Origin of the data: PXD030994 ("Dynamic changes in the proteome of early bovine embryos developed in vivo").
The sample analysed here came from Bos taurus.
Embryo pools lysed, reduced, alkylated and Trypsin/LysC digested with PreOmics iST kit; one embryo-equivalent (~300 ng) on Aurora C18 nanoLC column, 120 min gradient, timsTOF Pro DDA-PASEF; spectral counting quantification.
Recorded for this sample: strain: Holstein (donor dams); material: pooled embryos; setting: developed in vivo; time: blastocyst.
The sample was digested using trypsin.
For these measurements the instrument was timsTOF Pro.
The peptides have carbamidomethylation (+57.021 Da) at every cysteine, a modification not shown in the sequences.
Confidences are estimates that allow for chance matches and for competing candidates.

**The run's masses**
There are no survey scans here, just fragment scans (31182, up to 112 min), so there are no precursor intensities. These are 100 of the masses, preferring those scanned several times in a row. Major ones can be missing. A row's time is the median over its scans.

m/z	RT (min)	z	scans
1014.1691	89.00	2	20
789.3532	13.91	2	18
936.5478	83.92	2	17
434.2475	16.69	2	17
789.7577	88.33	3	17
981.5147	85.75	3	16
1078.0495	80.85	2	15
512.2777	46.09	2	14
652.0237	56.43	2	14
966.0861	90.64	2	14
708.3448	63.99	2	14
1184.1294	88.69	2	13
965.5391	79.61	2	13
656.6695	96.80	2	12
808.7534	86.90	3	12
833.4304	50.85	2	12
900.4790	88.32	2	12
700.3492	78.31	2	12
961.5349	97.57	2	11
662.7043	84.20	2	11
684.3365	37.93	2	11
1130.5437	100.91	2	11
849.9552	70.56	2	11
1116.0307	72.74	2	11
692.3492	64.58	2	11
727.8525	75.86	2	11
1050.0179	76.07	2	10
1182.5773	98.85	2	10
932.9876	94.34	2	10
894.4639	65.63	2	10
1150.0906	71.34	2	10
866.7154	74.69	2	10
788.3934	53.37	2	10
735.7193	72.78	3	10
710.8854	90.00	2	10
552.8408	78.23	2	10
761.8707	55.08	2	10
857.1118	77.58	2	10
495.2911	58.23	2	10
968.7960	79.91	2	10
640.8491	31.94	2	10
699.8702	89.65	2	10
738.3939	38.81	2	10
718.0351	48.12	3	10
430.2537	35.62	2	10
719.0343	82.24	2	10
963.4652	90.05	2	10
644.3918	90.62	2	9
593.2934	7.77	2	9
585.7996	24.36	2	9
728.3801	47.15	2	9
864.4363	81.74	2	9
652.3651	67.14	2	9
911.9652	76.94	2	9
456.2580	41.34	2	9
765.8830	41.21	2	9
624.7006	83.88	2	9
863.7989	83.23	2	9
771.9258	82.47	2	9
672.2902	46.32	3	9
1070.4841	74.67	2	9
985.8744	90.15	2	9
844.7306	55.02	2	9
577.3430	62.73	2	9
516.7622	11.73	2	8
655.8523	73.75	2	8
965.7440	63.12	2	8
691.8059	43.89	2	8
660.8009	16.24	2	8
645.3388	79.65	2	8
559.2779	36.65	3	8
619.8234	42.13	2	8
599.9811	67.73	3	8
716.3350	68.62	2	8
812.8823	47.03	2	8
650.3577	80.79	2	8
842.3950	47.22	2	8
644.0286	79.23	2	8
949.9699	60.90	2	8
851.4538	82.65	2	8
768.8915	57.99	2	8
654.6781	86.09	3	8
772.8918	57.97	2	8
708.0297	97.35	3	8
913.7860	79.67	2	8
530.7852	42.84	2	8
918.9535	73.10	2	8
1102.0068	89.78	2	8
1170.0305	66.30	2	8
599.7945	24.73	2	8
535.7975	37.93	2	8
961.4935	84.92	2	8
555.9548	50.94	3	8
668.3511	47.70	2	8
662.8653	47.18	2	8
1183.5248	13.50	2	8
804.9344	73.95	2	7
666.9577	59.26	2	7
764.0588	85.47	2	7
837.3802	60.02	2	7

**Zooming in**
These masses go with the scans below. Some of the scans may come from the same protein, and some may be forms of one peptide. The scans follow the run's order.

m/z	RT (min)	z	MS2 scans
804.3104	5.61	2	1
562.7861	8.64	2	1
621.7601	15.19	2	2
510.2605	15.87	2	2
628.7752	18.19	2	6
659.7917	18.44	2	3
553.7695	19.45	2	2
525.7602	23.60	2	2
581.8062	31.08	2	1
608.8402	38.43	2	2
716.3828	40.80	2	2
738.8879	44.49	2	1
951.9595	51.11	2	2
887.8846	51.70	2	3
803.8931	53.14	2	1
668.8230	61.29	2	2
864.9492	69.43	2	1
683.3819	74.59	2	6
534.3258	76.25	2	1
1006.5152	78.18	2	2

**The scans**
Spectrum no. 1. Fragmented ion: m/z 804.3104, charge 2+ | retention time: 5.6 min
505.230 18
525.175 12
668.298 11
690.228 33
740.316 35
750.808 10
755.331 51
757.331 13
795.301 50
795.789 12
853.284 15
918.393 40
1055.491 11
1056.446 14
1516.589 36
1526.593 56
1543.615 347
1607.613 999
Proposed peptide: M(+15.99)M(+15.99)NGSHYSYSENR (90%)
Fragment matches:
505.230 18 y4
525.175 12 n/a
668.298 11 y5
690.228 33 b6
740.316 35 n/a
750.808 10 n/a
755.331 51 y6
757.331 13 n/a
795.301 50 prec-H2O++
795.789 12 prec-NH3++
853.284 15 b7
918.393 40 y7
1055.491 11 n/a
1056.446 14 n/a
1516.589 36 n/a
1526.593 56 n/a
1543.615 347 n/a
1607.613 999 prec

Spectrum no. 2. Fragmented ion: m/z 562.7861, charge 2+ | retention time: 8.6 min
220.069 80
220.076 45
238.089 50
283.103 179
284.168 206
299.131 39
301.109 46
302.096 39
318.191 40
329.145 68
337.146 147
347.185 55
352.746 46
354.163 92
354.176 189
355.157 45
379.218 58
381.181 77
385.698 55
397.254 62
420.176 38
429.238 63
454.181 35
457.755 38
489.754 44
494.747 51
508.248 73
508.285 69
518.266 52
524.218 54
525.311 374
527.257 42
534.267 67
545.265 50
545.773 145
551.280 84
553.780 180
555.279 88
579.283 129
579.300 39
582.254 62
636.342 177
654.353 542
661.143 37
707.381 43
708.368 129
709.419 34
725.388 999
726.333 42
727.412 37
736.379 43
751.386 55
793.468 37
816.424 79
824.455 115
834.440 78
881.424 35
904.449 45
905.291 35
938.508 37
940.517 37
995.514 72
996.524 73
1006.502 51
Proposed peptide: EGNVAEQLHK (99%)
Fragment matches:
220.069 80 n/a
220.076 45 n/a
238.089 50 n/a
283.103 179 b3-H2O
284.168 206 y2
299.131 39 n/a
301.109 46 b3
302.096 39 n/a
318.191 40 n/a
329.145 68 internal-AEQ
337.146 147 n/a
347.185 55 n/a
352.746 46 n/a
354.163 92 n/a
354.176 189 n/a
355.157 45 n/a
379.218 58 n/a
381.181 77 n/a
385.698 55 n/a
397.254 62 y3
420.176 38 n/a
429.238 63 n/a
454.181 35 n/a
457.755 38 n/a
489.754 44 y9-NH3++
494.747 51 n/a
508.248 73 internal-EQLH
508.285 69 y4-NH3
518.266 52 n/a
524.218 54 n/a
525.311 374 y4
527.257 42 n/a
534.267 67 n/a
545.265 50 n/a
545.773 145 n/a
551.280 84 n/a
553.780 180 prec-H2O++
555.279 88 n/a
579.283 129 n/a
579.300 39 n/a
582.254 62 b6-H2O
636.342 177 y5-H2O
654.353 542 y5
661.143 37 n/a
707.381 43 y6-H2O
708.368 129 y6-NH3
709.419 34 n/a
725.388 999 y6
726.333 42 n/a
727.412 37 n/a
736.379 43 n/a
751.386 55 n/a
793.468 37 n/a
816.424 79 n/a
824.455 115 y7
834.440 78 n/a
881.424 35 n/a
904.449 45 n/a
905.291 35 n/a
938.508 37 y8
940.517 37 n/a
995.514 72 y9
996.524 73 y9 iso1
1006.502 51 n/a

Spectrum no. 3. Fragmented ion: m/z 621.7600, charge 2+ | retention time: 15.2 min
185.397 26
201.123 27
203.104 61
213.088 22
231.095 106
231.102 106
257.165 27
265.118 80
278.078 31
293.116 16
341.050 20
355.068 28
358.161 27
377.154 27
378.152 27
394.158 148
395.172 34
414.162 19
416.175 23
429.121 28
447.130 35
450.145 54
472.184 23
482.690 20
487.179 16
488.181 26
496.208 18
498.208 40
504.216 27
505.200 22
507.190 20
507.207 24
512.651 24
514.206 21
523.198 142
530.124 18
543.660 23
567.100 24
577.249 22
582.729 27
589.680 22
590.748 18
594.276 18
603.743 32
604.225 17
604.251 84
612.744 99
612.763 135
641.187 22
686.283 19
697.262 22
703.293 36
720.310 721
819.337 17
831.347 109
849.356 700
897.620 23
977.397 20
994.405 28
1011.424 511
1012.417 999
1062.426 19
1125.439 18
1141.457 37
Proposed peptide: TEYEVDSEDR (90%)
Fragment matches:
185.397 26 n/a
201.123 27 n/a
203.104 61 a2
213.088 22 b2-H2O
231.095 106 b2
231.102 106 n/a
257.165 27 n/a
265.118 80 n/a
278.078 31 n/a
293.116 16 n/a
341.050 20 n/a
355.068 28 n/a
358.161 27 n/a
377.154 27 n/a
378.152 27 n/a
394.158 148 b3
395.172 34 n/a
414.162 19 n/a
416.175 23 y7-H2O++
429.121 28 n/a
447.130 35 internal-DSED
450.145 54 n/a
472.184 23 n/a
482.690 20 n/a
487.179 16 n/a
488.181 26 n/a
496.208 18 n/a
498.208 40 n/a
504.216 27 n/a
505.200 22 n/a
507.190 20 n/a
507.207 24 internal-YEVD
512.651 24 n/a
514.206 21 n/a
523.198 142 b4
530.124 18 n/a
543.660 23 n/a
567.100 24 n/a
577.249 22 n/a
582.729 27 n/a
589.680 22 n/a
590.748 18 n/a
594.276 18 n/a
603.743 32 n/a
604.225 17 n/a
604.251 84 b5-H2O
612.744 99 prec-H2O++
612.763 135 n/a
641.187 22 n/a
686.283 19 n/a
697.262 22 n/a
703.293 36 y6-NH3
720.310 721 y6
819.337 17 n/a
831.347 109 y7-H2O
849.356 700 y7
897.620 23 n/a
977.397 20 n/a
994.405 28 y8-H2O
1011.424 511 n/a
1012.417 999 y8
1062.426 19 n/a
1125.439 18 n/a
1141.457 37 y9

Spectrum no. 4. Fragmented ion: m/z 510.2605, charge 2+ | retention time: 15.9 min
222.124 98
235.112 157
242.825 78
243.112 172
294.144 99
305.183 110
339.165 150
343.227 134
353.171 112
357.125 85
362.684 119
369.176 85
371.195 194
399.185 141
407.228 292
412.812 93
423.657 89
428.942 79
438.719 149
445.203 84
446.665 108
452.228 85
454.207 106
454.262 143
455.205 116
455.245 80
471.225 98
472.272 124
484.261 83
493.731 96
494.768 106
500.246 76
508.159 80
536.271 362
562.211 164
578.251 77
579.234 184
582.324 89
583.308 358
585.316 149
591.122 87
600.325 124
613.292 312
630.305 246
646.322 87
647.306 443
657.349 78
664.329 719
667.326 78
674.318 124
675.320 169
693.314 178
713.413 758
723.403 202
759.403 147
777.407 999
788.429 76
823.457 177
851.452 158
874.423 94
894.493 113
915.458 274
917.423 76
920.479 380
Proposed peptide: NQLQEIM(+15.99)K (99%)
Fragment matches:
222.124 98 n/a
235.112 157 n/a
242.825 78 n/a
243.112 172 b2
294.144 99 y2
305.183 110 n/a
339.165 150 b3-NH3
343.227 134 n/a
353.171 112 n/a
357.125 85 n/a
362.684 119 n/a
369.176 85 n/a
371.195 194 n/a
399.185 141 n/a
407.228 292 y3
412.812 93 n/a
423.657 89 n/a
428.942 79 n/a
438.719 149 n/a
445.203 84 n/a
446.665 108 n/a
452.228 85 n/a
454.207 106 n/a
454.262 143 n/a
455.205 116 n/a
455.245 80 n/a
471.225 98 n/a
472.272 124 y4-CH4SO
484.261 83 n/a
493.731 96 n/a
494.768 106 n/a
500.246 76 n/a
508.159 80 n/a
536.271 362 y4
562.211 164 n/a
578.251 77 n/a
579.234 184 n/a
582.324 89 n/a
583.308 358 n/a
585.316 149 n/a
591.122 87 n/a
600.325 124 n/a
613.292 312 b5
630.305 246 n/a
646.322 87 y5-H2O
647.306 443 y5-NH3
657.349 78 n/a
664.329 719 y5
667.326 78 n/a
674.318 124 n/a
675.320 169 n/a
693.314 178 n/a
713.413 758 y6-CH4SO
723.403 202 n/a
759.403 147 y6-H2O
777.407 999 y6
788.429 76 n/a
823.457 177 n/a
851.452 158 n/a
874.423 94 n/a
894.493 113 n/a
915.458 274 n/a
917.423 76 n/a
920.479 380 n/a

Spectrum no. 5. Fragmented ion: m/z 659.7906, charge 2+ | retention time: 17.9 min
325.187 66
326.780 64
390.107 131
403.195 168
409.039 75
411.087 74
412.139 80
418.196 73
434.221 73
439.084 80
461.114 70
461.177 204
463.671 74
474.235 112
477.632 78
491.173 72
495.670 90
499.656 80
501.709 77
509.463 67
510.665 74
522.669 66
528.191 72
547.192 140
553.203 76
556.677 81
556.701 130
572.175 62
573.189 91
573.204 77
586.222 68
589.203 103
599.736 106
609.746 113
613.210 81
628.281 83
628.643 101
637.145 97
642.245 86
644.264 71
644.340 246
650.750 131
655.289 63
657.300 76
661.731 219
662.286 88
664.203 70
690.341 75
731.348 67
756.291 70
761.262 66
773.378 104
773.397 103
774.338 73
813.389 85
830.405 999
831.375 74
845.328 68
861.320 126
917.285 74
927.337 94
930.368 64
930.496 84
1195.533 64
Proposed peptide: DGCGVGEVAAGNGR (90%)
Fragment matches:
325.187 66 n/a
326.780 64 n/a
390.107 131 b4
403.195 168 y4
409.039 75 n/a
411.087 74 n/a
412.139 80 n/a
418.196 73 n/a
434.221 73 n/a
439.084 80 n/a
461.114 70 n/a
461.177 204 n/a
463.671 74 n/a
474.235 112 y5
477.632 78 n/a
491.173 72 n/a
495.670 90 n/a
499.656 80 n/a
501.709 77 n/a
509.463 67 n/a
510.665 74 n/a
522.669 66 n/a
528.191 72 b6-H2O
547.192 140 n/a
553.203 76 n/a
556.677 81 n/a
556.701 130 n/a
572.175 62 n/a
573.189 91 n/a
573.204 77 n/a
586.222 68 n/a
589.203 103 n/a
599.736 106 n/a
609.746 113 n/a
613.210 81 n/a
628.281 83 n/a
628.643 101 n/a
637.145 97 n/a
642.245 86 n/a
644.264 71 n/a
644.340 246 y7
650.750 131 n/a
655.289 63 n/a
657.300 76 n/a
661.731 219 n/a
662.286 88 n/a
664.203 70 n/a
690.341 75 n/a
731.348 67 n/a
756.291 70 b8-H2O
761.262 66 n/a
773.378 104 n/a
773.397 103 y8
774.338 73 n/a
813.389 85 y9-NH3
830.405 999 y9
831.375 74 n/a
845.328 68 b9
861.320 126 n/a
917.285 74 n/a
927.337 94 n/a
930.368 64 n/a
930.496 84 n/a
1195.533 64 n/a

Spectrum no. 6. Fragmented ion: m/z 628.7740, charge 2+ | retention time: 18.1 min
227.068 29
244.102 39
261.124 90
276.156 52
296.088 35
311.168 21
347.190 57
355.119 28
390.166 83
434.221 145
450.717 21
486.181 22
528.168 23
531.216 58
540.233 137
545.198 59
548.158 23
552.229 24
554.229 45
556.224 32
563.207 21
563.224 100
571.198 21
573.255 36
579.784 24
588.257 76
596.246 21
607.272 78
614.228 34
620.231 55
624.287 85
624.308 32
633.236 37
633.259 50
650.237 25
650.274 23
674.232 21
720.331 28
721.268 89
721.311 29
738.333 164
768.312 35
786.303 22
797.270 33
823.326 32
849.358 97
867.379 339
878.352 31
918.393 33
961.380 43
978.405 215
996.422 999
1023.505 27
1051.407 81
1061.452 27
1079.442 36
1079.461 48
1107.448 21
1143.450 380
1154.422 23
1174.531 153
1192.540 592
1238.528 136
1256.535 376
Proposed peptide: IM(+15.99)AQM(+15.99)SEMQR (70%); none of these (30%)
Fragment matches:
227.068 29 n/a
244.102 39 n/a
261.124 90 b2
276.156 52 n/a
296.088 35 n/a
311.168 21 n/a
347.190 57 n/a
355.119 28 n/a
390.166 83 y6-H2O++
434.221 145 y3
450.717 21 n/a
486.181 22 n/a
528.168 23 n/a
531.216 58 n/a
540.233 137 n/a
545.198 59 n/a
548.158 23 n/a
552.229 24 n/a
554.229 45 n/a
556.224 32 n/a
563.207 21 n/a
563.224 100 y9-H2O++
571.198 21 n/a
573.255 36 n/a
579.784 24 n/a
588.257 76 n/a
596.246 21 n/a
607.272 78 n/a
614.228 34 n/a
620.231 55 n/a
624.287 85 n/a
624.308 32 n/a
633.236 37 n/a
633.259 50 y5-NH3
650.237 25 n/a
650.274 23 n/a
674.232 21 n/a
720.331 28 n/a
721.268 89 n/a
721.311 29 n/a
738.333 164 n/a
768.312 35 n/a
786.303 22 n/a
797.270 33 n/a
823.326 32 b7
849.358 97 n/a
867.379 339 n/a
878.352 31 n/a
918.393 33 n/a
961.380 43 n/a
978.405 215 y8-H2O
996.422 999 y8
1023.505 27 n/a
1051.407 81 n/a
1061.452 27 n/a
1079.442 36 n/a
1079.461 48 n/a
1107.448 21 n/a
1143.450 380 y9
1154.422 23 n/a
1174.531 153 n/a
1192.540 592 n/a
1238.528 136 n/a
1256.535 376 prec

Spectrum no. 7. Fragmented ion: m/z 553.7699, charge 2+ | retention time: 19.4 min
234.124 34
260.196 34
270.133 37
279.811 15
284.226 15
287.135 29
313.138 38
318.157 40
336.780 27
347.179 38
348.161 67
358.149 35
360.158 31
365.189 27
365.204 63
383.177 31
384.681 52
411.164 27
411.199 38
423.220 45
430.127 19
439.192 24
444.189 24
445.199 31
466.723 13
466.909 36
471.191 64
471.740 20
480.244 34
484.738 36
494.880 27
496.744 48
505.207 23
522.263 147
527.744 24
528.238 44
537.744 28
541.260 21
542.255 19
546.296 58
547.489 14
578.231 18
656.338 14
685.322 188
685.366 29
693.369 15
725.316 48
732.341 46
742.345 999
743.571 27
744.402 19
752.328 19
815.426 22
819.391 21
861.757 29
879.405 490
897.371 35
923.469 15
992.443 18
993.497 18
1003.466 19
Proposed peptide: NLHGYFAER (99%)
Fragment matches:
234.124 34 n/a
260.196 34 n/a
270.133 37 n/a
279.811 15 n/a
284.226 15 n/a
287.135 29 y2-NH3
313.138 38 n/a
318.157 40 n/a
336.780 27 n/a
347.179 38 b3-H2O
348.161 67 b3-NH3
358.149 35 internal-HGY
360.158 31 n/a
365.189 27 b3
365.204 63 n/a
383.177 31 n/a
384.681 52 n/a
411.164 27 n/a
411.199 38 n/a
423.220 45 n/a
430.127 19 n/a
439.192 24 internal-GYFA
444.189 24 n/a
445.199 31 n/a
466.723 13 n/a
466.909 36 n/a
471.191 64 n/a
471.740 20 n/a
480.244 34 n/a
484.738 36 n/a
494.880 27 n/a
496.744 48 y8++
505.207 23 n/a
522.263 147 y4
527.744 24 n/a
528.238 44 n/a
537.744 28 n/a
541.260 21 n/a
542.255 19 n/a
546.296 58 n/a
547.489 14 n/a
578.231 18 n/a
656.338 14 n/a
685.322 188 y5
685.366 29 n/a
693.369 15 n/a
725.316 48 y6-NH3
732.341 46 b6
742.345 999 y6
743.571 27 n/a
744.402 19 n/a
752.328 19 n/a
815.426 22 n/a
819.391 21 n/a
861.757 29 n/a
879.405 490 y7
897.371 35 n/a
923.469 15 n/a
992.443 18 n/a
993.497 18 n/a
1003.466 19 n/a

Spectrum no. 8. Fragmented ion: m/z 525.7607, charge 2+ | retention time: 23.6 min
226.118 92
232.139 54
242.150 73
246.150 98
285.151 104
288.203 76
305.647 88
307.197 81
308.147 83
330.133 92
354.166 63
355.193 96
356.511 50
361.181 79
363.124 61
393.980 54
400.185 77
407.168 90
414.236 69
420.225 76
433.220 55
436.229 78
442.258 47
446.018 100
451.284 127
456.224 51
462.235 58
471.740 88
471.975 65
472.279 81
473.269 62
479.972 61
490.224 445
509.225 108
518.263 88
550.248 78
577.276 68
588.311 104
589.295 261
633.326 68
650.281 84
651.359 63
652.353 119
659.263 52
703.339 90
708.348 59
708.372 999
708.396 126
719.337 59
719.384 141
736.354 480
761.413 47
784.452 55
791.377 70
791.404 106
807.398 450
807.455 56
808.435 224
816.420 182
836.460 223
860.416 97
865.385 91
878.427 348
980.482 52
Proposed peptide: ATAAFVEDAR (99%)
Fragment matches:
226.118 92 b3-H2O
232.139 54 n/a
242.150 73 n/a
246.150 98 n/a
285.151 104 n/a
288.203 76 n/a
305.647 88 n/a
307.197 81 n/a
308.147 83 n/a
330.133 92 n/a
354.166 63 n/a
355.193 96 n/a
356.511 50 n/a
361.181 79 y3
363.124 61 n/a
393.980 54 n/a
400.185 77 n/a
407.168 90 n/a
414.236 69 n/a
420.225 76 n/a
433.220 55 n/a
436.229 78 n/a
442.258 47 n/a
446.018 100 n/a
451.284 127 n/a
456.224 51 n/a
462.235 58 b5
471.740 88 n/a
471.975 65 n/a
472.279 81 n/a
473.269 62 n/a
479.972 61 n/a
490.224 445 y4
509.225 108 n/a
518.263 88 n/a
550.248 78 n/a
577.276 68 n/a
588.311 104 n/a
589.295 261 y5
633.326 68 n/a
650.281 84 n/a
651.359 63 n/a
652.353 119 n/a
659.263 52 n/a
703.339 90 n/a
708.348 59 n/a
708.372 999 n/a
708.396 126 n/a
719.337 59 y6-NH3
719.384 141 n/a
736.354 480 y6
761.413 47 n/a
784.452 55 n/a
791.377 70 n/a
791.404 106 n/a
807.398 450 y7
807.455 56 n/a
808.435 224 n/a
816.420 182 n/a
836.460 223 n/a
860.416 97 y8-H2O
865.385 91 n/a
878.427 348 y8
980.482 52 n/a

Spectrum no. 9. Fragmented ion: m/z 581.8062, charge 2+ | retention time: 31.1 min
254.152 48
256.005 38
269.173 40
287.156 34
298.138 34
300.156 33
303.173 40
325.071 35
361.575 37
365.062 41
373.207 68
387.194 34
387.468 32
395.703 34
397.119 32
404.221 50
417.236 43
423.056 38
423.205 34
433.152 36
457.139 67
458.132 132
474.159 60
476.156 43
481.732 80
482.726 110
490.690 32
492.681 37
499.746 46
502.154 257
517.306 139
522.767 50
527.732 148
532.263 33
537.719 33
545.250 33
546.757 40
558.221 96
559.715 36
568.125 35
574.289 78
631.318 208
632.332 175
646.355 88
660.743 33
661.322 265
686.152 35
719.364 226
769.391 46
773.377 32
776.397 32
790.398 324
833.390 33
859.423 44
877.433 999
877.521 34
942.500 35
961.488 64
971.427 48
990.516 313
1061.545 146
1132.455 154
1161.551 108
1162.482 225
Proposed peptide: TALSASDLTQR (99%)
Fragment matches:
254.152 48 n/a
256.005 38 n/a
269.173 40 n/a
287.156 34 n/a
298.138 34 n/a
300.156 33 n/a
303.173 40 y2
325.071 35 n/a
361.575 37 n/a
365.062 41 n/a
373.207 68 b4
387.194 34 y3-NH3
387.468 32 n/a
395.703 34 y7++
397.119 32 n/a
404.221 50 y3
417.236 43 n/a
423.056 38 n/a
423.205 34 n/a
433.152 36 n/a
457.139 67 n/a
458.132 132 n/a
474.159 60 n/a
476.156 43 n/a
481.732 80 n/a
482.726 110 n/a
490.690 32 n/a
492.681 37 n/a
499.746 46 n/a
502.154 257 n/a
517.306 139 y4
522.767 50 y10-NH3++
527.732 148 n/a
532.263 33 n/a
537.719 33 n/a
545.250 33 n/a
546.757 40 n/a
558.221 96 n/a
559.715 36 n/a
568.125 35 n/a
574.289 78 n/a
631.318 208 n/a
632.332 175 y5
646.355 88 n/a
660.743 33 n/a
661.322 265 n/a
686.152 35 n/a
719.364 226 y6
769.391 46 n/a
773.377 32 y7-NH3
776.397 32 n/a
790.398 324 y7
833.390 33 n/a
859.423 44 y8-H2O
877.433 999 y8
877.521 34 n/a
942.500 35 n/a
961.488 64 n/a
971.427 48 n/a
990.516 313 y9
1061.545 146 y10
1132.455 154 n/a
1161.551 108 n/a
1162.482 225 n/a

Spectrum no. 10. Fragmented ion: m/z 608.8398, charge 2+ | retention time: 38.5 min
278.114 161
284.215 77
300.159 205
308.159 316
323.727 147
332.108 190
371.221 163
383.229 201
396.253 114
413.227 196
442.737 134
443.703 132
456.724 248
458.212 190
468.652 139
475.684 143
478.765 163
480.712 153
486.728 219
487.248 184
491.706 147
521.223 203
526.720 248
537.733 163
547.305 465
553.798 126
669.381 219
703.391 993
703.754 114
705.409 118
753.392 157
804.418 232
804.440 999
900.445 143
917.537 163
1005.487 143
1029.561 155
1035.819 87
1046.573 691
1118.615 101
Proposed peptide: VAEITGVVETAK (90%)
Fragment matches:
278.114 161 n/a
284.215 77 n/a
300.159 205 b3
308.159 316 n/a
323.727 147 n/a
332.108 190 n/a
371.221 163 n/a
383.229 201 n/a
396.253 114 n/a
413.227 196 n/a
442.737 134 n/a
443.703 132 n/a
456.724 248 n/a
458.212 190 n/a
468.652 139 n/a
475.684 143 n/a
478.765 163 n/a
480.712 153 n/a
486.728 219 n/a
487.248 184 n/a
491.706 147 n/a
521.223 203 n/a
526.720 248 n/a
537.733 163 n/a
547.305 465 y5
553.798 126 n/a
669.381 219 n/a
703.391 993 y7
703.754 114 n/a
705.409 118 n/a
753.392 157 n/a
804.418 232 n/a
804.440 999 y8
900.445 143 n/a
917.537 163 y9
1005.487 143 n/a
1029.561 155 y10-NH3
1035.819 87 n/a
1046.573 691 y10
1118.615 101 n/a

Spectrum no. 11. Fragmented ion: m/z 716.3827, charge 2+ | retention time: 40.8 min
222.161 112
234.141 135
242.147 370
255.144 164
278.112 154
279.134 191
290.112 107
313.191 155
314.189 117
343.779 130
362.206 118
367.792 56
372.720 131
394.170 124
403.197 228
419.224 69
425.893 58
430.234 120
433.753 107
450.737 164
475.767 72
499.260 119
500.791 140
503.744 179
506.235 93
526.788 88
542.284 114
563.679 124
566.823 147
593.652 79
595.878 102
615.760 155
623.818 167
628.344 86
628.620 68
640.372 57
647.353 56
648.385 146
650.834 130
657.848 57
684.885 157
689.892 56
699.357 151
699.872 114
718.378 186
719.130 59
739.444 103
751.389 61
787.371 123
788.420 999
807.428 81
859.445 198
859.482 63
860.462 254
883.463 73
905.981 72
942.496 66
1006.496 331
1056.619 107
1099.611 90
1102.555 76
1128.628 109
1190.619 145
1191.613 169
Proposed peptide: IQALM(+15.99)AAANIGQSK (99%)
Fragment matches:
222.161 112 n/a
234.141 135 y2
242.147 370 b2
255.144 164 n/a
278.112 154 n/a
279.134 191 n/a
290.112 107 n/a
313.191 155 b3
314.189 117 n/a
343.779 130 n/a
362.206 118 y3
367.792 56 n/a
372.720 131 n/a
394.170 124 n/a
403.197 228 internal-ALM(+15.99)A
419.224 69 y4
425.893 58 n/a
430.234 120 y9++
433.753 107 n/a
450.737 164 n/a
475.767 72 n/a
499.260 119 n/a
500.791 140 n/a
503.744 179 y10++
506.235 93 n/a
526.788 88 n/a
542.284 114 n/a
563.679 124 n/a
566.823 147 n/a
593.652 79 n/a
595.878 102 n/a
615.760 155 n/a
623.818 167 n/a
628.344 86 y6-H2O
628.620 68 n/a
640.372 57 n/a
647.353 56 n/a
648.385 146 n/a
650.834 130 y13-H2O++
657.848 57 n/a
684.885 157 n/a
689.892 56 n/a
699.357 151 n/a
699.872 114 n/a
718.378 186 n/a
719.130 59 n/a
739.444 103 n/a
751.389 61 n/a
787.371 123 n/a
788.420 999 y8
807.428 81 n/a
859.445 198 n/a
859.482 63 n/a
860.462 254 n/a
883.463 73 n/a
905.981 72 n/a
942.496 66 y10-CH4SO
1006.496 331 y10
1056.619 107 n/a
1099.611 90 n/a
1102.555 76 y11-NH3
1128.628 109 n/a
1190.619 145 y12
1191.613 169 y12 iso1

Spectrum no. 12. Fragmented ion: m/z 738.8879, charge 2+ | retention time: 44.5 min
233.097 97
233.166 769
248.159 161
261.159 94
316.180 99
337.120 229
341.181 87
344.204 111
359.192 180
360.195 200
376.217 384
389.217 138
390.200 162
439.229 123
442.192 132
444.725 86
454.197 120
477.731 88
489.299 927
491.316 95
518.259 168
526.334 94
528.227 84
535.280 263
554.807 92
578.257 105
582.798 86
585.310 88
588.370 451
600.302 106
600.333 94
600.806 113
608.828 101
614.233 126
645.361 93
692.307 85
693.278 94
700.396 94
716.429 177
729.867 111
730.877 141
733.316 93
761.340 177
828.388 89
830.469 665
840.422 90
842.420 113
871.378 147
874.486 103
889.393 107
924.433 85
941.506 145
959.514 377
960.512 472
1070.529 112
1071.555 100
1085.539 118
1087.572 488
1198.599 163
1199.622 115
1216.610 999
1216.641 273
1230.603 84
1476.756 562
Proposed peptide: FLEQQNQVLETK (60%); FLEQQNQVLQTK with an M+1 precursor (10%); none of these (30%)
The fragments do not clearly separate these candidates.
Fragment matches (first sequence):
233.097 97 n/a
233.166 769 a2
248.159 161 y2
261.159 94 b2
316.180 99 n/a
337.120 229 n/a
341.181 87 n/a
344.204 111 n/a
359.192 180 y3-H2O
360.195 200 n/a
376.217 384 n/a
389.217 138 n/a
390.200 162 b3
439.229 123 n/a
442.192 132 n/a
444.725 86 n/a
454.197 120 n/a
477.731 88 n/a
489.299 927 n/a
491.316 95 n/a
518.259 168 b4
526.334 94 n/a
528.227 84 n/a
535.280 263 y9-H2O++
554.807 92 n/a
578.257 105 n/a
582.798 86 n/a
585.310 88 n/a
588.370 451 n/a
600.302 106 y10-NH3++
600.333 94 n/a
600.806 113 y10-NH3++ iso1
608.828 101 n/a
614.233 126 n/a
645.361 93 n/a
692.307 85 n/a
693.278 94 n/a
700.396 94 n/a
716.429 177 n/a
729.867 111 n/a
730.877 141 n/a
733.316 93 n/a
761.340 177 n/a
828.388 89 n/a
830.469 665 n/a
840.422 90 n/a
842.420 113 n/a
871.378 147 n/a
874.486 103 n/a
889.393 107 n/a
924.433 85 n/a
941.506 145 y8-H2O
959.514 377 y8
960.512 472 n/a
1070.529 112 n/a
1071.555 100 n/a
1085.539 118 n/a
1087.572 488 y9
1198.599 163 y10-H2O
1199.622 115 n/a
1216.610 999 y10
1216.641 273 n/a
1230.603 84 n/a
1476.756 562 prec

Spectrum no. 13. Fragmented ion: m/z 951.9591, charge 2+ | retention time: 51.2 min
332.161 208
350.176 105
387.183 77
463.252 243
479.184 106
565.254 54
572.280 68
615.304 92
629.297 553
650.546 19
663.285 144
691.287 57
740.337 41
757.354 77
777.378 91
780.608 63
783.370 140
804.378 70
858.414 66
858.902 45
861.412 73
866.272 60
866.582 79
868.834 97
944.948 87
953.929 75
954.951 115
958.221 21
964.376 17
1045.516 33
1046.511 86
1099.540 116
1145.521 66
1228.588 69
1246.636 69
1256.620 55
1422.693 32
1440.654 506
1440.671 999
Proposed peptide: VSYIPDEQITQGPENGR (99%)
Fragment matches:
332.161 208 b3-H2O
350.176 105 b3
387.183 77 n/a
463.252 243 b4
479.184 106 n/a
565.254 54 n/a
572.280 68 y5
615.304 92 n/a
629.297 553 y6
650.546 19 n/a
663.285 144 n/a
691.287 57 n/a
740.337 41 y7-NH3
757.354 77 y7
777.378 91 y14++
780.608 63 n/a
783.370 140 n/a
804.378 70 b7
858.414 66 y8
858.902 45 y15++
861.412 73 n/a
866.272 60 n/a
866.582 79 n/a
868.834 97 n/a
944.948 87 n/a
953.929 75 n/a
954.951 115 n/a
958.221 21 n/a
964.376 17 n/a
1045.516 33 b9
1046.511 86 n/a
1099.540 116 y10
1145.521 66 n/a
1228.588 69 y11
1246.636 69 n/a
1256.620 55 b11-H2O
1422.693 32 n/a
1440.654 506 n/a
1440.671 999 y13

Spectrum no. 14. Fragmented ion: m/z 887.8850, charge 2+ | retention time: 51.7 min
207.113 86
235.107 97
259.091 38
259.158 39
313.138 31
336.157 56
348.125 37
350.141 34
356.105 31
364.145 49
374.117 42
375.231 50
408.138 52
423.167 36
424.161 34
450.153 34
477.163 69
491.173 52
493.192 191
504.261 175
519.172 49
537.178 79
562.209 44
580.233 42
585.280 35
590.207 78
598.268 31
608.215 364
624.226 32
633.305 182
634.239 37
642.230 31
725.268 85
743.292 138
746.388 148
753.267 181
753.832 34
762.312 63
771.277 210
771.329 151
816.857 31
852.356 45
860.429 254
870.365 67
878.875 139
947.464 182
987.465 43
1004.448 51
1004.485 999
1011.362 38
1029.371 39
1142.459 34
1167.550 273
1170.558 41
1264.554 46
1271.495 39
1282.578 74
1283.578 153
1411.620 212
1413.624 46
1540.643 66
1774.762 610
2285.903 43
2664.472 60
Proposed peptide: AYEEDYGSNLEEDIK (99%)
Fragment matches:
207.113 86 a2
235.107 97 b2
259.091 38 internal-EE
259.158 39 n/a
313.138 31 n/a
336.157 56 a3
348.125 37 n/a
350.141 34 n/a
356.105 31 internal-EED-H2O
364.145 49 b3
374.117 42 internal-EED
375.231 50 n/a
408.138 52 internal-EDY
423.167 36 n/a
424.161 34 n/a
450.153 34 n/a
477.163 69 n/a
491.173 52 n/a
493.192 191 b4
504.261 175 y4
519.172 49 n/a
537.178 79 internal-YEED
562.209 44 n/a
580.233 42 n/a
585.280 35 n/a
590.207 78 b5-H2O
598.268 31 n/a
608.215 364 b5
624.226 32 n/a
633.305 182 y5
634.239 37 n/a
642.230 31 n/a
725.268 85 n/a
743.292 138 n/a
746.388 148 y6
753.267 181 b6-H2O
753.832 34 n/a
762.312 63 y13-NH3++
771.277 210 b6
771.329 151 n/a
816.857 31 n/a
852.356 45 y14++
860.429 254 y7
870.365 67 n/a
878.875 139 prec-H2O++
947.464 182 y8
987.465 43 y9-NH3
1004.448 51 n/a
1004.485 999 y9
1011.362 38 b9-H2O
1029.371 39 b9
1142.459 34 b10
1167.550 273 y10
1170.558 41 n/a
1264.554 46 y11-H2O
1271.495 39 b11
1282.578 74 y11
1283.578 153 n/a
1411.620 212 y12
1413.624 46 n/a
1540.643 66 y13
1774.762 610 prec
2285.903 43 n/a
2664.472 60 n/a

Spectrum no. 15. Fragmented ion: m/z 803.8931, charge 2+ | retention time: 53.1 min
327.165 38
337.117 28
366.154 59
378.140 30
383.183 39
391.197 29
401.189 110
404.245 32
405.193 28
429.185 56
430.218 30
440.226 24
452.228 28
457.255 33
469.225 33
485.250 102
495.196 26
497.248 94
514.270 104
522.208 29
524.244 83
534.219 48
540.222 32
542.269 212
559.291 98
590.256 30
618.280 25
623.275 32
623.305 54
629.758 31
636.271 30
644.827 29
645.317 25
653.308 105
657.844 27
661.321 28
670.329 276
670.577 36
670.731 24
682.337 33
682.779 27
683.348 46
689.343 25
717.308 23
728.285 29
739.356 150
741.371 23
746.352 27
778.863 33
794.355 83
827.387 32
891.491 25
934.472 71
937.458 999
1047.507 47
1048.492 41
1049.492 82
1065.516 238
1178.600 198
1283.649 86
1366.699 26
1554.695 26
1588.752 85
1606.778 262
Proposed peptide: GQGWLQPTGYDTGVK (90%)
Fragment matches:
327.165 38 internal-QPT
337.117 28 n/a
366.154 59 n/a
378.140 30 n/a
383.183 39 n/a
391.197 29 n/a
401.189 110 a4
404.245 32 y4
405.193 28 n/a
429.185 56 b4
430.218 30 n/a
440.226 24 n/a
452.228 28 n/a
457.255 33 n/a
469.225 33 n/a
485.250 102 internal-QGWL
495.196 26 n/a
497.248 94 n/a
514.270 104 n/a
522.208 29 n/a
524.244 83 n/a
534.219 48 internal-PTGYD
540.222 32 n/a
542.269 212 b5
559.291 98 n/a
590.256 30 n/a
618.280 25 n/a
623.275 32 n/a
623.305 54 n/a
629.758 31 n/a
636.271 30 n/a
644.827 29 n/a
645.317 25 n/a
653.308 105 n/a
657.844 27 n/a
661.321 28 n/a
670.329 276 b6
670.577 36 n/a
670.731 24 n/a
682.337 33 y6
682.779 27 n/a
683.348 46 n/a
689.343 25 n/a
717.308 23 n/a
728.285 29 n/a
739.356 150 y7
741.371 23 n/a
746.352 27 n/a
778.863 33 n/a
794.355 83 n/a
827.387 32 n/a
891.491 25 n/a
934.472 71 n/a
937.458 999 y9
1047.507 47 y10-H2O
1048.492 41 y10-NH3
1049.492 82 n/a
1065.516 238 y10
1178.600 198 y11
1283.649 86 n/a
1366.699 26 n/a
1554.695 26 n/a
1588.752 85 n/a
1606.778 262 prec

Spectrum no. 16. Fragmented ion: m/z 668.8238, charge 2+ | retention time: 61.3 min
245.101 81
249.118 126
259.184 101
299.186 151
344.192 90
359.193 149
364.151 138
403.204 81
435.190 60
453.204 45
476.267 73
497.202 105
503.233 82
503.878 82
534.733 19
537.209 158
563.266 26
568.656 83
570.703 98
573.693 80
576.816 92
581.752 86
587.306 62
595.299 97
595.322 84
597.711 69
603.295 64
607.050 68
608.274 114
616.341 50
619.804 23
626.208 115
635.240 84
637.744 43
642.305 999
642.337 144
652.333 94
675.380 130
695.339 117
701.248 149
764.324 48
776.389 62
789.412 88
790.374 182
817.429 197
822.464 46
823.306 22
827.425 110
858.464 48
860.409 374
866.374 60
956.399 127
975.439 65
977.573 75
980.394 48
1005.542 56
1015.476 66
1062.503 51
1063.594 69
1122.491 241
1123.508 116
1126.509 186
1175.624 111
Proposed peptide: ITFDAFPGEPDK (90%)
Fragment matches:
245.101 81 n/a
249.118 126 n/a
259.184 101 n/a
299.186 151 n/a
344.192 90 b3-H2O
359.193 149 y3
364.151 138 internal-TFD
403.204 81 n/a
435.190 60 n/a
453.204 45 n/a
476.267 73 n/a
497.202 105 n/a
503.233 82 n/a
503.878 82 n/a
534.733 19 n/a
537.209 158 n/a
563.266 26 n/a
568.656 83 n/a
570.703 98 n/a
573.693 80 n/a
576.816 92 n/a
581.752 86 n/a
587.306 62 n/a
595.299 97 n/a
595.322 84 n/a
597.711 69 n/a
603.295 64 n/a
607.050 68 n/a
608.274 114 n/a
616.341 50 n/a
619.804 23 n/a
626.208 115 n/a
635.240 84 n/a
637.744 43 n/a
642.305 999 y6
642.337 144 n/a
652.333 94 n/a
675.380 130 n/a
695.339 117 b6
701.248 149 n/a
764.324 48 n/a
776.389 62 n/a
789.412 88 n/a
790.374 182 n/a
817.429 197 n/a
822.464 46 n/a
823.306 22 n/a
827.425 110 n/a
858.464 48 n/a
860.409 374 y8
866.374 60 n/a
956.399 127 n/a
975.439 65 y9
977.573 75 n/a
980.394 48 n/a
1005.542 56 n/a
1015.476 66 n/a
1062.503 51 n/a
1063.594 69 n/a
1122.491 241 y10
1123.508 116 n/a
1126.509 186 n/a
1175.624 111 n/a

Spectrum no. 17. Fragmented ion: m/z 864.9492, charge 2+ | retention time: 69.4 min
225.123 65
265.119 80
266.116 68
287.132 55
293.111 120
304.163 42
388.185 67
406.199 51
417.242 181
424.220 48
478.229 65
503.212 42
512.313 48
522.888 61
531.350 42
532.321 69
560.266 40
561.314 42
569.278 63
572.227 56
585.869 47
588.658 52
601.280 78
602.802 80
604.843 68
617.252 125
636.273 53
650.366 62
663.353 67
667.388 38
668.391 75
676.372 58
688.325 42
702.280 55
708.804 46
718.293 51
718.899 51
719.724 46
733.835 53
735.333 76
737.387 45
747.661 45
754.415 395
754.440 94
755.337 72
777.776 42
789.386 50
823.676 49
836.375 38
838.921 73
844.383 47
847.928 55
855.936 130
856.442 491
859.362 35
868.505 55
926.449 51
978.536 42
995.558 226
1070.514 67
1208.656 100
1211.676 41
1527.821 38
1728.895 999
Proposed peptide: EYLDNVQLSHILER (99%)
Fragment matches:
225.123 65 n/a
265.119 80 a2
266.116 68 n/a
287.132 55 y2-NH3
293.111 120 b2
304.163 42 y2
388.185 67 b3-H2O
406.199 51 b3
417.242 181 y3
424.220 48 n/a
478.229 65 n/a
503.212 42 b4-H2O
512.313 48 y4-H2O
522.888 61 n/a
531.350 42 n/a
532.321 69 n/a
560.266 40 n/a
561.314 42 n/a
569.278 63 n/a
572.227 56 n/a
585.869 47 n/a
588.658 52 n/a
601.280 78 n/a
602.802 80 n/a
604.843 68 y10++
617.252 125 b5-H2O
636.273 53 n/a
650.366 62 y5-NH3
663.353 67 n/a
667.388 38 y5
668.391 75 n/a
676.372 58 n/a
688.325 42 n/a
702.280 55 n/a
708.804 46 n/a
718.293 51 n/a
718.899 51 y12++
719.724 46 n/a
733.835 53 n/a
735.333 76 n/a
737.387 45 y6-NH3
747.661 45 n/a
754.415 395 y6
754.440 94 n/a
755.337 72 n/a
777.776 42 n/a
789.386 50 n/a
823.676 49 n/a
836.375 38 n/a
838.921 73 n/a
844.383 47 b7-H2O
847.928 55 n/a
855.936 130 prec-H2O++
856.442 491 prec-NH3++
859.362 35 n/a
868.505 55 n/a
926.449 51 n/a
978.536 42 y8-NH3
995.558 226 y8
1070.514 67 n/a
1208.656 100 y10
1211.676 41 n/a
1527.821 38 n/a
1728.895 999 prec

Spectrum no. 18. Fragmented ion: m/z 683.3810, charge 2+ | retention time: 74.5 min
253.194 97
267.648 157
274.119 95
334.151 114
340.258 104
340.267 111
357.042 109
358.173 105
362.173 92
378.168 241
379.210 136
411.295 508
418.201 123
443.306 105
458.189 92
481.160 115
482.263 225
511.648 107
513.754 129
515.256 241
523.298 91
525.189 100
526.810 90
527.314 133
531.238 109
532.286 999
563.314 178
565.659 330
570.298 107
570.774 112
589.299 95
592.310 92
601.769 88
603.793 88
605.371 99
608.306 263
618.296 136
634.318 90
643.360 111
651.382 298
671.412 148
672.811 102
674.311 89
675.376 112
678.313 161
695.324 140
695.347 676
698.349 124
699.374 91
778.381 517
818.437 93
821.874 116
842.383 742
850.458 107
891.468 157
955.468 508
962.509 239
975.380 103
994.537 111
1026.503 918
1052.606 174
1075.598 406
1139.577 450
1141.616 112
Proposed peptide: LIIALM(+15.99)YPPYR (99%)
Fragment matches:
253.194 97 n/a
267.648 157 n/a
274.119 95 n/a
334.151 114 n/a
340.258 104 b3
340.267 111 n/a
357.042 109 n/a
358.173 105 internal-YPP
362.173 92 n/a
378.168 241 n/a
379.210 136 n/a
411.295 508 b4
418.201 123 n/a
443.306 105 n/a
458.189 92 n/a
481.160 115 n/a
482.263 225 n/a
511.648 107 n/a
513.754 129 y8++
515.256 241 y4-NH3
523.298 91 n/a
525.189 100 n/a
526.810 90 n/a
527.314 133 n/a
531.238 109 n/a
532.286 999 y4
563.314 178 n/a
565.659 330 n/a
570.298 107 y9++
570.774 112 n/a
589.299 95 n/a
592.310 92 n/a
601.769 88 n/a
603.793 88 n/a
605.371 99 n/a
608.306 263 n/a
618.296 136 n/a
634.318 90 n/a
643.360 111 n/a
651.382 298 prec-CH4SO++
671.412 148 b6
672.811 102 n/a
674.311 89 n/a
675.376 112 n/a
678.313 161 n/a
695.324 140 n/a
695.347 676 y5
698.349 124 n/a
699.374 91 n/a
778.381 517 y6-CH4SO
818.437 93 n/a
821.874 116 n/a
842.383 742 y6
850.458 107 n/a
891.468 157 y7-CH4SO
955.468 508 y7
962.509 239 y8-CH4SO
975.380 103 n/a
994.537 111 n/a
1026.503 918 y8
1052.606 174 n/a
1075.598 406 n/a
1139.577 450 y9
1141.616 112 n/a

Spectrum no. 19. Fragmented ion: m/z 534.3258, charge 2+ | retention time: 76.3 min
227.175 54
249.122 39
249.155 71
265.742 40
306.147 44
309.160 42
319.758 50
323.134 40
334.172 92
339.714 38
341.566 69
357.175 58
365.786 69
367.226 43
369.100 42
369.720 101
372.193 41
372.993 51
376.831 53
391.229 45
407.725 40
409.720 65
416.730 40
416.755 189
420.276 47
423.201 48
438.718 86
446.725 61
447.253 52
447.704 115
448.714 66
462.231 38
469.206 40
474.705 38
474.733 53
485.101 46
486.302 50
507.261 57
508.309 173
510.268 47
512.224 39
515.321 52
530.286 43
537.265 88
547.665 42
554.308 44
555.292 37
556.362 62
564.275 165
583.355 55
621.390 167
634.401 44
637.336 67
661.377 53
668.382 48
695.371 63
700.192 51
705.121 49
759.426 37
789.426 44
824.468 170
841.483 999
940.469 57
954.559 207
Proposed peptide: IIGYLFTLK (99%)
Fragment matches:
227.175 54 b2
249.122 39 n/a
249.155 71 n/a
265.742 40 n/a
306.147 44 n/a
309.160 42 n/a
319.758 50 n/a
323.134 40 n/a
334.172 92 internal-IGY
339.714 38 n/a
341.566 69 n/a
357.175 58 n/a
365.786 69 n/a
367.226 43 n/a
369.100 42 n/a
369.720 101 n/a
372.193 41 n/a
372.993 51 n/a
376.831 53 n/a
391.229 45 n/a
407.725 40 n/a
409.720 65 n/a
416.730 40 n/a
416.755 189 n/a
420.276 47 n/a
423.201 48 n/a
438.718 86 n/a
446.725 61 n/a
447.253 52 b4
447.704 115 n/a
448.714 66 n/a
462.231 38 n/a
469.206 40 n/a
474.705 38 n/a
474.733 53 n/a
485.101 46 n/a
486.302 50 n/a
507.261 57 n/a
508.309 173 y4
510.268 47 n/a
512.224 39 n/a
515.321 52 n/a
530.286 43 n/a
537.265 88 n/a
547.665 42 n/a
554.308 44 n/a
555.292 37 n/a
556.362 62 n/a
564.275 165 n/a
583.355 55 n/a
621.390 167 y5
634.401 44 n/a
637.336 67 n/a
661.377 53 n/a
668.382 48 n/a
695.371 63 n/a
700.192 51 n/a
705.121 49 n/a
759.426 37 n/a
789.426 44 n/a
824.468 170 y7-NH3
841.483 999 y7
940.469 57 n/a
954.559 207 y8

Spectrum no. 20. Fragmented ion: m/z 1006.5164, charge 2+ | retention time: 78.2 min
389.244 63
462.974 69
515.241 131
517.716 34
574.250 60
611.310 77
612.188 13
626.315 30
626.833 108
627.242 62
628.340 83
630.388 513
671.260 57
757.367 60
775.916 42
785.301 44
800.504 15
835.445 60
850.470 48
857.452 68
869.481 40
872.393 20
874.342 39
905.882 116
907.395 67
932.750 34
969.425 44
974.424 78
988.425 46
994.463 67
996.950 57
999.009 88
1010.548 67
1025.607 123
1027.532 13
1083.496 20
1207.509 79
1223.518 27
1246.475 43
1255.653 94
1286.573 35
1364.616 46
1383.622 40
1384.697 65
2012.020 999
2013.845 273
Proposed peptide: ALDGTGLEDDPQAVLQTIR (90%)
Fragment matches:
389.244 63 y3
462.974 69 n/a
515.241 131 b6
517.716 34 n/a
574.250 60 n/a
611.310 77 n/a
612.188 13 n/a
626.315 30 n/a
626.833 108 n/a
627.242 62 n/a
628.340 83 n/a
630.388 513 y5
671.260 57 n/a
757.367 60 b8
775.916 42 n/a
785.301 44 n/a
800.504 15 n/a
835.445 60 n/a
850.470 48 n/a
857.452 68 n/a
869.481 40 n/a
872.393 20 b9
874.342 39 n/a
905.882 116 n/a
907.395 67 n/a
932.750 34 n/a
969.425 44 n/a
974.424 78 n/a
988.425 46 n/a
994.463 67 n/a
996.950 57 n/a
999.009 88 n/a
1010.548 67 n/a
1025.607 123 y9
1027.532 13 n/a
1083.496 20 n/a
1207.509 79 n/a
1223.518 27 n/a
1246.475 43 n/a
1255.653 94 y11
1286.573 35 n/a
1364.616 46 b14-H2O
1383.622 40 n/a
1384.697 65 y12
2012.020 999 prec
2013.845 273 n/a

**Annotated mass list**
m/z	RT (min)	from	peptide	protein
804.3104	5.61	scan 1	M(+15.99)M(+15.99)NGSHYSYSENR	PARK7
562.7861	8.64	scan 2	EGNVAEQLHK	PTGR2
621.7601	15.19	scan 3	TEYEVDSEDR	BSG
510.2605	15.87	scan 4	NQLQEIM(+15.99)K	ANXA8
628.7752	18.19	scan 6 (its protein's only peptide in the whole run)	IM(+15.99)AQM(+15.99)SEMQR (uncertain)	UBR2, if the peptide is right (rests on one peptide)
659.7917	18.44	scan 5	DGCGVGEVAAGNGR	VBP1
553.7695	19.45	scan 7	NLHGYFAER	ANXA8
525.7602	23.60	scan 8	ATAAFVEDAR	CARS2
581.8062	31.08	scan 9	TALSASDLTQR	POLR1A
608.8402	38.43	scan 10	VAEITGVVETAK	RTF1
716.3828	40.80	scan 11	IQALM(+15.99)AAANIGQSK	PLA2G7
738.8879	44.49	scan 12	FLEQQNQVLETK (uncertain)	-
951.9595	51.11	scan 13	VSYIPDEQITQGPENGR	IGF2BP1
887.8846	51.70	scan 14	AYEEDYGSNLEEDIK	ANXA8
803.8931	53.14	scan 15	GQGWLQPTGYDTGVK	CARS2
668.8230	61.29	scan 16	ITFDAFPGEPDK	AIMP1
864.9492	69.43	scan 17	EYLDNVQLSHILER	ABCD3
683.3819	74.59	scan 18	LIIALM(+15.99)YPPYR	ANXA8
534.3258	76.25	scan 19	IIGYLFTLK	PLA2G7
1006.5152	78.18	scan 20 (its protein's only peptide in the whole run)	ALDGTGLEDDPQAVLQTIR	QSOX2 (rests on one peptide)

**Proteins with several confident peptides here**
- Scans 4, 7, 14 and 18: 4 peptides of Annexin A8 (ANXA8, Q95L54). These scans cover residues 86-96, 126-148 and 253-261 of its 327 residues.
- Scans 8 and 15: 2 peptides of Cysteine--tRNA ligase, mitochondrial (CARS2, Q2KIF8). These scans cover residues 31-45 and 361-370 of its 555 residues.
- Scans 11 and 19: 2 peptides of Platelet-activating factor acetylhydrolase (PLA2G7, Q28017). These scans cover residues 42-55 and 365-373 of its 444 residues.